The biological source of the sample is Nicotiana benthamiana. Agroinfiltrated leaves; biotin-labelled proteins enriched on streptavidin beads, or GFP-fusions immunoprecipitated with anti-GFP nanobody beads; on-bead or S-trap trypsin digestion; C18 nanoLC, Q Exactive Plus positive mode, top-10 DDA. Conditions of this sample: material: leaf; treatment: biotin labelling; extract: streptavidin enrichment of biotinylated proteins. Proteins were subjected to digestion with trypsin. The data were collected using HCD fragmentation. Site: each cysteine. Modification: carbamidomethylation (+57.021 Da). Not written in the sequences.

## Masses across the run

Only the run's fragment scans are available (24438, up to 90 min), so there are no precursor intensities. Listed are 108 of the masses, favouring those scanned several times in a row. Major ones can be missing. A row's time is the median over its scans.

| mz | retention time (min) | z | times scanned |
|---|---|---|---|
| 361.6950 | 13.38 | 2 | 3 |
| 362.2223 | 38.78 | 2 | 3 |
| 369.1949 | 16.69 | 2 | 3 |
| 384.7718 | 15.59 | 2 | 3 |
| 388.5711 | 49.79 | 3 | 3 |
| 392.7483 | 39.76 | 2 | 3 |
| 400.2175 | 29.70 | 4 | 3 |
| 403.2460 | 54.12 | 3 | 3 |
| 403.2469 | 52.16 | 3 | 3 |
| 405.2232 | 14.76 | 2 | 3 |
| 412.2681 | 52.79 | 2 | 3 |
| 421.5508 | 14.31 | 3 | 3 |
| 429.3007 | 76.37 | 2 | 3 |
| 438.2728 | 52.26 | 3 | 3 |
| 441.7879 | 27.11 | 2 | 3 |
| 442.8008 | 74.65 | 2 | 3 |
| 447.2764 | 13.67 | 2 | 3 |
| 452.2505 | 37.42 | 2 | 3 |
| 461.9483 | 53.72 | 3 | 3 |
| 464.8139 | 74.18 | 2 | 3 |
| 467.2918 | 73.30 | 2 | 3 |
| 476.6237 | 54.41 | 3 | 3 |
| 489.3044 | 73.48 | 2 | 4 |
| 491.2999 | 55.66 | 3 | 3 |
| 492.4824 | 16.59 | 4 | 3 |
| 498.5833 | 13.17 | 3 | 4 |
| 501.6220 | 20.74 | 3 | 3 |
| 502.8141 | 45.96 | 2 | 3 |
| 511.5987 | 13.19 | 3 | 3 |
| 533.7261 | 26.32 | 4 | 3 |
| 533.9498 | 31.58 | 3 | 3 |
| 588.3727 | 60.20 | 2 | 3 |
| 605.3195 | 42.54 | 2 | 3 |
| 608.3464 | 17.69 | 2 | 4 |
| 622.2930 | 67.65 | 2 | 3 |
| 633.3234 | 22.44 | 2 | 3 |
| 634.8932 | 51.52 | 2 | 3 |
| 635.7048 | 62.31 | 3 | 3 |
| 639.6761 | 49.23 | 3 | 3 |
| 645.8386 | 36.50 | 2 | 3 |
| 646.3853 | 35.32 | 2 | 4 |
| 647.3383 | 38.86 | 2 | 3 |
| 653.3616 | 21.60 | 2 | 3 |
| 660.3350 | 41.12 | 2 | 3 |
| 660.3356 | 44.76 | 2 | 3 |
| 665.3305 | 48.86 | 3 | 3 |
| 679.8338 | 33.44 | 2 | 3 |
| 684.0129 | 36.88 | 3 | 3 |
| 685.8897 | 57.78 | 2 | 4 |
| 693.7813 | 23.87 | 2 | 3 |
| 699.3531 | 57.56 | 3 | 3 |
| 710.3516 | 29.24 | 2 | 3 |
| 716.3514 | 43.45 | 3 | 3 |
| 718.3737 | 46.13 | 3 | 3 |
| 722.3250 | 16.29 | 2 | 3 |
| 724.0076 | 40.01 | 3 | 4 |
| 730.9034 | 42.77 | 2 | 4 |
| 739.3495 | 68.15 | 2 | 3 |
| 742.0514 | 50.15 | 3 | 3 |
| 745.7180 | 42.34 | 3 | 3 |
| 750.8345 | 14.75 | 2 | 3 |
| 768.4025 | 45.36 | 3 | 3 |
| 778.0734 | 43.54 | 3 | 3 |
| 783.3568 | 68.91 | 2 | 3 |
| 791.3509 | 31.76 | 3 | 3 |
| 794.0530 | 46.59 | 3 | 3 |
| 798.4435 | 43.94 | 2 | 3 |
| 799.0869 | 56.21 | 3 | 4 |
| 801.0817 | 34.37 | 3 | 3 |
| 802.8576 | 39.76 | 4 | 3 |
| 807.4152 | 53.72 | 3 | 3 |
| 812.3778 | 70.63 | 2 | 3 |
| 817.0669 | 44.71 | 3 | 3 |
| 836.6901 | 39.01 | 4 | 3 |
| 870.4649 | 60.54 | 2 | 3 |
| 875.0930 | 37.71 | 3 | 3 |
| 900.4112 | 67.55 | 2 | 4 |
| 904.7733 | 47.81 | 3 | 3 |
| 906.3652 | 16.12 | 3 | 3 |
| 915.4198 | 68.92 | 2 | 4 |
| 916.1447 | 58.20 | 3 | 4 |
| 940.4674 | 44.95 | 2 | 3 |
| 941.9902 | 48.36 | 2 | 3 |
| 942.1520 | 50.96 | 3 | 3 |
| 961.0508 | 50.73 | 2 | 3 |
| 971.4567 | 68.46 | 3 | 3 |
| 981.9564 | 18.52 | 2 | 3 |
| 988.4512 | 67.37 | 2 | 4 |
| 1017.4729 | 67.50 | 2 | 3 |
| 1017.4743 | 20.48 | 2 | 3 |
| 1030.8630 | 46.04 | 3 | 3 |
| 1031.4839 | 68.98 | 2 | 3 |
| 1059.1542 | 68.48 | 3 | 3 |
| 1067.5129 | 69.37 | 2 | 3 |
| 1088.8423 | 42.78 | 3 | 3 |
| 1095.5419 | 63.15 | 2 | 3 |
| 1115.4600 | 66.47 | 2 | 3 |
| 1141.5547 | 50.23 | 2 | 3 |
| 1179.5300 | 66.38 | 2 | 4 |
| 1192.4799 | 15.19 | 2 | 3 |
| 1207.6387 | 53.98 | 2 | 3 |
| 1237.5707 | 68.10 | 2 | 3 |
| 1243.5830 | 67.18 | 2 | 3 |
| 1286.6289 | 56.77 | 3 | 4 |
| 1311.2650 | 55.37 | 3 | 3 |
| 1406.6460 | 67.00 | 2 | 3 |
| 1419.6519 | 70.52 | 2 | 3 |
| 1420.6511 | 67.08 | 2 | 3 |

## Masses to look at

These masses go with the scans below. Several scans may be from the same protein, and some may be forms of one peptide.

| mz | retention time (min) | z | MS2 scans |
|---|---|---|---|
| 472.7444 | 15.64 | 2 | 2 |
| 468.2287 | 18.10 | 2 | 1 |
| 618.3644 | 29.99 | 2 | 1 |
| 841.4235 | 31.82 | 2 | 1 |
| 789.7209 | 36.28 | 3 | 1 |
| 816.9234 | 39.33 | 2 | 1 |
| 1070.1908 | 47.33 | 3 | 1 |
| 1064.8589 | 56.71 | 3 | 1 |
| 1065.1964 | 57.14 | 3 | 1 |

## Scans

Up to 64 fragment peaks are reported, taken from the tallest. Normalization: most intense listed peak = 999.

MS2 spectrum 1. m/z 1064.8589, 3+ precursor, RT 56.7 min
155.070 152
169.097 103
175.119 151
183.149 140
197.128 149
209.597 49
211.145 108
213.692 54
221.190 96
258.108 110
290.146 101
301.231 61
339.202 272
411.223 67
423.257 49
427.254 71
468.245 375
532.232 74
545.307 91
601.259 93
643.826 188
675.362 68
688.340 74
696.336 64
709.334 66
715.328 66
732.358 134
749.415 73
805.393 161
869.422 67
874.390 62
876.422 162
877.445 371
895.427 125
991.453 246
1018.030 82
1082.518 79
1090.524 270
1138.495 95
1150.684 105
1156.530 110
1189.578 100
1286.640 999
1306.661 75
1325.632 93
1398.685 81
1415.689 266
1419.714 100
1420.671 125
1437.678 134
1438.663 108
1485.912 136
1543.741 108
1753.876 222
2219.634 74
Putative peptide: EGSYLSIYDQPALPLQEPVVDAMEAAIDR selected as M+2
P(correct): 90%
From: SPX domain-containing membrane protein At4g22990-like isoform X1 (LOC104224471, A0A1U7W315, Nicotiana sylvestris)
Matched peaks: 169.097 (internal-PA) | 175.119 (y1) | 183.149 (internal-LP-CO) | 197.128 (internal-PV) | 211.145 (internal-LP) | 258.108 (internal-QE) | 290.146 (y2) | 339.202 (internal-PLQ) | 411.223 (internal-PVVD) | 468.245 (internal-PLQE) | 532.232 (b5-H2O) | 545.307 (y5) | 643.826 (y12²⁺) | 732.358 (b7-H2O) | 805.393 (y7) | 876.422 (y8) | 877.445 (y16²⁺) | 895.427 (b8-H2O) | 991.453 (y9) | 1018.030 (y19²⁺) | 1090.524 (y10) | 1138.495 (b10-H2O) | 1156.530 (b10) | 1189.578 (y11) | 1286.640 (y12) | 1415.689 (y13) | 1420.671 (b13-NH3) | 1437.678 (b13) | 1543.741 (y14) | 1753.876 (y16)

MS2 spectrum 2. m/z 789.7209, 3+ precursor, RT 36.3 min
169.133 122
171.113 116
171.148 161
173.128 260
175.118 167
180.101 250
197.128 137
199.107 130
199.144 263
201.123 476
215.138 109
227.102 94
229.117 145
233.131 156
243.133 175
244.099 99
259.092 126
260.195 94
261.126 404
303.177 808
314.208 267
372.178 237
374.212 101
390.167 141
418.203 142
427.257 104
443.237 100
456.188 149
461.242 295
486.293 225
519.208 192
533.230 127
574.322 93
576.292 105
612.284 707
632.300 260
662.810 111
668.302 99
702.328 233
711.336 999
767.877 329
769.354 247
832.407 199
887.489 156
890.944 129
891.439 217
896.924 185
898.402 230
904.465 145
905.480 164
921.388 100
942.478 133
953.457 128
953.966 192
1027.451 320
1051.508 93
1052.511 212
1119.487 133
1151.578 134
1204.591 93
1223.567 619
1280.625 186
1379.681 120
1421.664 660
Putative peptide: SLIM[+15.9949]LEELPTPVEEHVDDQR selected as M+1
P(correct): 99%
From: SPX domain-containing membrane protein At4g22990-like isoform X1 (LOC104224471, A0A1U7W315, Nicotiana sylvestris)
Matched peaks: 169.133 (internal-PV-CO) | 171.113 (internal-PT-CO) | 173.128 (a2) | 175.118 (y1) | 197.128 (internal-PV) | 199.107 (internal-PT) | 201.123 (b2) | 215.138 (internal-LE-CO) | 229.117 (internal-VE) | 233.131 (internal-IM[+15.9949]-CO) | 243.133 (internal-LE) | 259.092 (internal-EE) | 261.126 (internal-IM[+15.9949]) | 303.177 (y2) | 314.208 (b3) | 372.178 (internal-LEE) | 374.212 (internal-LIM[+15.9949]) | 390.167 (internal-M[+15.9949]LE) | 418.203 (y3) | 443.237 (b4-H2O) | 461.242 (b4) | 519.208 (internal-M[+15.9949]LEE) | 533.230 (y4) | 574.322 (b5) | 612.284 (y10²⁺) | 632.300 (y5) | 662.810 (y11²⁺) | 702.328 (y12-H2O²⁺) | 711.336 (y12²⁺) | 767.877 (y13²⁺) | 769.354 (y6) | 832.407 (b7) | 896.924 (y15²⁺) | 898.402 (y7) | 953.457 (y16²⁺) | 953.966 (y16²⁺ M+1) | 1027.451 (y8) | 1223.567 (y10) | 1421.664 (y12)

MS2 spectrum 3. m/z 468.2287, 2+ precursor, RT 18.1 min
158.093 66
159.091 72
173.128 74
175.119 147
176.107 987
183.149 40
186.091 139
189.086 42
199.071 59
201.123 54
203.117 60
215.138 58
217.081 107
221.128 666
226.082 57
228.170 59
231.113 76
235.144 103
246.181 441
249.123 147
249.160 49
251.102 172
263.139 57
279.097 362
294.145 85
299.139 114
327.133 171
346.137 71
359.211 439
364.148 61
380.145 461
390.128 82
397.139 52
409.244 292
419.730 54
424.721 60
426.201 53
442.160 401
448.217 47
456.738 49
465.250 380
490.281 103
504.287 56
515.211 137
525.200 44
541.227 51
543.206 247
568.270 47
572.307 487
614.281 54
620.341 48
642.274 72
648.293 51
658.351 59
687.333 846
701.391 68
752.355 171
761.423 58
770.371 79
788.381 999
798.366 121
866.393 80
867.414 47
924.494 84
Putative peptide: FTDYYVK
P(correct): 99%
From: SPX domain-containing membrane protein At4g22990-like isoform X1 (LOC104224471, A0A1U7W315, Nicotiana sylvestris)
Matched peaks: 221.128 (a2) | 228.170 (y2-H2O) | 231.113 (b2-H2O) | 246.181 (y2) | 249.123 (b2) | 346.137 (b3-H2O) | 364.148 (b3) | 380.145 (internal-TDY) | 409.244 (y3) | 426.201 (internal-YYV) | 442.160 (internal-DYY) | 541.227 (internal-DYYV) | 543.206 (internal-TDYY) | 572.307 (y4) | 687.333 (y5) | 770.371 (y6-H2O) | 788.381 (y6)

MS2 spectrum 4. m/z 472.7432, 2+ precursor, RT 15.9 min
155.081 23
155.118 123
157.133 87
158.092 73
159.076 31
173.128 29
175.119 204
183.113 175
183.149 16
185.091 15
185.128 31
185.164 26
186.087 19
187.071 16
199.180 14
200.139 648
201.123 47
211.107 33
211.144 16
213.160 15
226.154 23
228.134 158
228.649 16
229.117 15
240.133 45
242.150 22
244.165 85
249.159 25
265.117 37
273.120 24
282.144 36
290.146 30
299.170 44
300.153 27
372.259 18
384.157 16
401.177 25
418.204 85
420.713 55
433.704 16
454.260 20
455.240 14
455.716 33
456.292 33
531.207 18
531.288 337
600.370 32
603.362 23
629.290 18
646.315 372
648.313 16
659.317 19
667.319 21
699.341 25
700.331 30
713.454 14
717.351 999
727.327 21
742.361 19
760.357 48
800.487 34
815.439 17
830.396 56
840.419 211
Putative peptide: NLADLQDR
P(correct): 99%
From: SPX domain-containing membrane protein At4g22990-like isoform X1 (LOC104224471, A0A1U7W315, Nicotiana sylvestris)
Matched peaks: 157.133 (internal-LA-CO) | 158.092 (y1-NH3) | 159.076 (internal-AD-CO) | 175.119 (y1) | 185.128 (internal-LA) | 187.071 (internal-AD) | 200.139 (a2) | 201.123 (internal-DL-CO) | 211.107 (b2-NH3) | 228.134 (b2) | 229.117 (internal-DL) | 242.150 (internal-LQ) | 273.120 (y2-NH3) | 282.144 (b3-NH3) | 290.146 (y2) | 299.170 (b3) | 300.153 (internal-LAD) | 401.177 (y3-NH3) | 418.204 (y3) | 531.288 (y4) | 629.290 (y5-NH3) | 646.315 (y5) | 699.341 (y6-H2O) | 700.331 (y6-NH3) | 717.351 (y6)

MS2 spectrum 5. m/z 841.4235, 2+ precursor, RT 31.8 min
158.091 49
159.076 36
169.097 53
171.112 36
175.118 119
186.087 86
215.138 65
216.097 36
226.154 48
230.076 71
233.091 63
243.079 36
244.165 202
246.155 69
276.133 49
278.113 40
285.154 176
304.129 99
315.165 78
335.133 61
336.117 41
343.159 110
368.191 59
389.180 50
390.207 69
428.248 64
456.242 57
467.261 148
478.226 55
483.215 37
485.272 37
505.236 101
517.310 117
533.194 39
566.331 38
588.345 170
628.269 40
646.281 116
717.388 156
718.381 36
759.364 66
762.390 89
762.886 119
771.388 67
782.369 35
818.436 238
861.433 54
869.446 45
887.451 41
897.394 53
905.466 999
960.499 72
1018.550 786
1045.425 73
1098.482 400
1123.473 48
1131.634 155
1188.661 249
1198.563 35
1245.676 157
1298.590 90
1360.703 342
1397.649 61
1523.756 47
Putative peptide: GTYN[+0.9840]GGLLSTEAGTIAR
P(correct): 98%
From: SPX domain-containing membrane protein At4g22990-like isoform X1 (LOC104224471, A0A1U7W315, Nicotiana sylvestris)
Matched peaks: 158.091 (y1-NH3) | 159.076 (b2) | 171.112 (internal-GL) | 175.118 (y1) | 215.138 (internal-TI) | 230.076 (internal-N[+0.9840]GG) | 246.155 (y2) | 304.129 (b3-H2O) | 336.117 (internal-YN[+0.9840]G) | 343.159 (internal-N[+0.9840]GGL) | 517.310 (y5) | 533.194 (b6-H2O) | 588.345 (y6) | 646.281 (b7-H2O) | 717.388 (y7) | 759.364 (b8-H2O) | 762.390 (y15²⁺) | 762.886 (y15²⁺ M+1) | 818.436 (y8) | 887.451 (y9-H2O) | 905.466 (y9) | 1018.550 (y10) | 1131.634 (y11) | 1188.661 (y12) | 1245.676 (y13) | 1360.703 (y14) | 1523.756 (y15)

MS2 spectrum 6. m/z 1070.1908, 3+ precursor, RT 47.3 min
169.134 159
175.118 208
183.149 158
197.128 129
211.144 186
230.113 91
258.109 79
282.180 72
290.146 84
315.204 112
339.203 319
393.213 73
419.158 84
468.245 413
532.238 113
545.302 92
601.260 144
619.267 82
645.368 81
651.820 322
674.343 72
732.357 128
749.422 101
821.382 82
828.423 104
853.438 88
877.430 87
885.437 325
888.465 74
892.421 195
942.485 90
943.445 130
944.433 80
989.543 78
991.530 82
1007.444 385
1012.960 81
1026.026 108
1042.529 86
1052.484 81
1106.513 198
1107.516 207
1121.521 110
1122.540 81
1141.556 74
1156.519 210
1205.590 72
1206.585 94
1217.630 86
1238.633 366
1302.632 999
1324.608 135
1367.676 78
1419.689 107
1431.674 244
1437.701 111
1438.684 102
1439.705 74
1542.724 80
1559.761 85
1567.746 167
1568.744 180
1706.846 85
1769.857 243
Putative peptide: EGSYLSIYDQPALPLQEPVVDAM[+15.9949]EAAIDR selected as M+2
P(correct): 99%
From: SPX domain-containing membrane protein At4g22990-like isoform X1 (LOC104224471, A0A1U7W315, Nicotiana sylvestris)
Matched peaks: 169.134 (internal-PV-CO) | 175.118 (y1) | 183.149 (internal-LP-CO) | 197.128 (internal-PV) | 211.144 (internal-LP) | 230.113 (internal-QE-CO) | 258.109 (internal-QE) | 282.180 (internal-PAL) | 290.146 (y2) | 339.203 (internal-PLQ) | 419.158 (b4-H2O) | 468.245 (internal-PLQE) | 532.238 (b5-H2O) | 545.302 (y5) | 619.267 (b6-H2O) | 651.820 (y12²⁺) | 674.343 (y6) | 732.357 (b7-H2O) | 821.382 (y7) | 828.423 (y8-CH4SO) | 853.438 (y16-CH4SO²⁺) | 885.437 (y16²⁺) | 892.421 (y8) | 943.445 (y9-CH4SO) | 1007.444 (y9) | 1026.026 (y19²⁺) | 1106.513 (y10) | 1107.516 (y10 M+1) | 1156.519 (b10) | 1205.590 (y11) | 1206.585 (y11 M+1) | 1238.633 (y12-CH4SO) | 1302.632 (y12) | 1324.608 (b12) | 1367.676 (y13-CH4SO) | 1419.689 (b13-H2O) | 1431.674 (y13) | 1437.701 (b13) | 1542.724 (y14-NH3) | 1769.857 (y16)

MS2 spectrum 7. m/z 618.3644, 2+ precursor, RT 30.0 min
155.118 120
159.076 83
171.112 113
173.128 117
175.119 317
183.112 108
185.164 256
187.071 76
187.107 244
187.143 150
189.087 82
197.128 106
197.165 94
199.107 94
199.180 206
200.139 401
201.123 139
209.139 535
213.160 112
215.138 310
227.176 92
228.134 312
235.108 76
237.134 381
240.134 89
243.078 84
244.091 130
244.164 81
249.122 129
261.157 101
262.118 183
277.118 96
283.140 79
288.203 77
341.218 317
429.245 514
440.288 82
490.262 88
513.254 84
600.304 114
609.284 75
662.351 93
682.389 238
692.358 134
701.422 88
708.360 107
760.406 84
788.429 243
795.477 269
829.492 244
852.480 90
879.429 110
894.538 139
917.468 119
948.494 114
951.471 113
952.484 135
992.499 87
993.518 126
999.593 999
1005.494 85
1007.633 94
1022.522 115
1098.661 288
Putative peptide: HVGLGAVVGAISR
P(correct): 90%
From: SPX domain-containing membrane protein At4g22990-like isoform X1 (LOC104224471, A0A1U7W315, Nicotiana sylvestris)
Matched peaks: 175.119 (y1) | 209.139 (a2) | 237.134 (b2) | 429.245 (y4-NH3) | 829.492 (y9) | 999.593 (y11) | 1098.661 (y12)
Apparently also in the isolation window: NILVIGPVPGQK (2+, m/z 617.88): 228.134 (b2) | 341.218 (b3) | 440.288 (b4) | 682.389 (y7) | 795.477 (y8) | 894.538 (y9)

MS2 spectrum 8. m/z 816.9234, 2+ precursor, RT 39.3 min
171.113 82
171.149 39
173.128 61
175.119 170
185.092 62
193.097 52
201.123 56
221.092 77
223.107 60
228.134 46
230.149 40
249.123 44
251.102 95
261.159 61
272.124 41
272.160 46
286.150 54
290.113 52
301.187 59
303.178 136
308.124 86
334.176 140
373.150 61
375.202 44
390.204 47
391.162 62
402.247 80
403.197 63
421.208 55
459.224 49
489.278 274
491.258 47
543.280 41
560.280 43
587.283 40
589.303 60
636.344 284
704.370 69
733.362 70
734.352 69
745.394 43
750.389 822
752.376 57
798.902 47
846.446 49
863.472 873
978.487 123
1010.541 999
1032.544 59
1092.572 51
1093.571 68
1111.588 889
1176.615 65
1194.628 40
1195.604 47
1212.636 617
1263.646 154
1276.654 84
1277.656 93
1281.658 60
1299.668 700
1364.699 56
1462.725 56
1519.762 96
Putative peptide: LGYSTTFLNFSVQR
P(correct): 99%
From: SPX domain-containing membrane protein At4g22990-like isoform X1 (LOC104224471, A0A1U7W315, Nicotiana sylvestris)
Matched peaks: 171.113 (b2) | 175.119 (y1) | 193.097 (internal-GY-CO) | 221.092 (internal-GY) | 223.107 (internal-YS-CO) | 228.134 (internal-LN) | 249.123 (internal-TF) | 251.102 (internal-YS) | 261.159 (internal-FL) | 286.150 (y2-NH3) | 290.113 (internal-GYS-H2O) | 303.178 (y2) | 308.124 (internal-GYS) | 334.176 (b3) | 375.202 (internal-FLN) | 402.247 (y3) | 403.197 (b4-H2O) | 421.208 (b4) | 489.278 (y4) | 636.344 (y5) | 733.362 (y6-NH3) | 750.389 (y6) | 846.446 (y7-NH3) | 863.472 (y7) | 1010.541 (y8) | 1093.571 (y9-H2O) | 1111.588 (y9) | 1194.628 (y10-H2O) | 1195.604 (y10-NH3) | 1212.636 (y10) | 1281.658 (y11-H2O) | 1299.668 (y11) | 1462.725 (y12) | 1519.762 (y13)

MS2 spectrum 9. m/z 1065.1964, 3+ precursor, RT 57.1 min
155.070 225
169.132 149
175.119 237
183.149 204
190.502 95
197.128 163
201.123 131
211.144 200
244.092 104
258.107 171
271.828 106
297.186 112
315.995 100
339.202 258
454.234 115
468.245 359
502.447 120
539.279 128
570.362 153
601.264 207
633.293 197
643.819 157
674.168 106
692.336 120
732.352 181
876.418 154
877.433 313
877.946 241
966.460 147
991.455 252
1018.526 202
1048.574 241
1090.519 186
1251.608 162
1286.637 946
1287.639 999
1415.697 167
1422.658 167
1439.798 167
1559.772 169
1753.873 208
Putative peptide: EGSYLSIYDQPALPLQEPVVDAMEAAIDR selected as M+3
P(correct): 90%
From: SPX domain-containing membrane protein At4g22990-like isoform X1 (LOC104224471, A0A1U7W315, Nicotiana sylvestris)
Matched peaks: 175.119 (y1) | 339.202 (internal-PLQ) | 468.245 (internal-PLQE) | 643.819 (y12²⁺) | 732.352 (b7-H2O) | 876.418 (y8) | 877.433 (y16²⁺) | 991.455 (y9) | 1090.519 (y10) | 1286.637 (y12) | 1287.639 (y12 M+1) | 1415.697 (y13) | 1753.873 (y16)

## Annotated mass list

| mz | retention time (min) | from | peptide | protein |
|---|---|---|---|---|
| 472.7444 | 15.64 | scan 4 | NLADLQDR | SPX domain-containing membrane protein At4g22990-like isoform X1 (A0A1U7W315) |
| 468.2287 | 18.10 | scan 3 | FTDYYVK | SPX domain-containing membrane protein At4g22990-like isoform X1 (A0A1U7W315) |
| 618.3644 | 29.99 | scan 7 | HVGLGAVVGAISR | SPX domain-containing membrane protein At4g22990-like isoform X1 (A0A1U7W315) |
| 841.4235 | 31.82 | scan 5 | GTYN[+0.9840]GGLLSTEAGTIAR | SPX domain-containing membrane protein At4g22990-like isoform X1 (A0A1U7W315) |
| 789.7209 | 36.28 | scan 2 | SLIM[+15.9949]LEELPTPVEEHVDDQR selected as M+1 | SPX domain-containing membrane protein At4g22990-like isoform X1 (A0A1U7W315) |
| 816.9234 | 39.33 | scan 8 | LGYSTTFLNFSVQR | SPX domain-containing membrane protein At4g22990-like isoform X1 (A0A1U7W315) |
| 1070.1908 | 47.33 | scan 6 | EGSYLSIYDQPALPLQEPVVDAM[+15.9949]EAAIDR selected as M+2 | SPX domain-containing membrane protein At4g22990-like isoform X1 (A0A1U7W315) |
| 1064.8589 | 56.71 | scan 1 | EGSYLSIYDQPALPLQEPVVDAMEAAIDR selected as M+2 | SPX domain-containing membrane protein At4g22990-like isoform X1 (A0A1U7W315) |
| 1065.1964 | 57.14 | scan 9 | EGSYLSIYDQPALPLQEPVVDAMEAAIDR selected as M+3 | SPX domain-containing membrane protein At4g22990-like isoform X1 (A0A1U7W315) |

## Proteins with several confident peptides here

- Scans 1, 2, 3, 4, 5, 6, 7, 8 and 9: 7 peptides of SPX domain-containing membrane protein At4g22990-like isoform X1 (LOC104224471, A0A1U7W315, Nicotiana sylvestris). These scans cover residues 139-145, 161-244 and 633-649 of its 694 residues.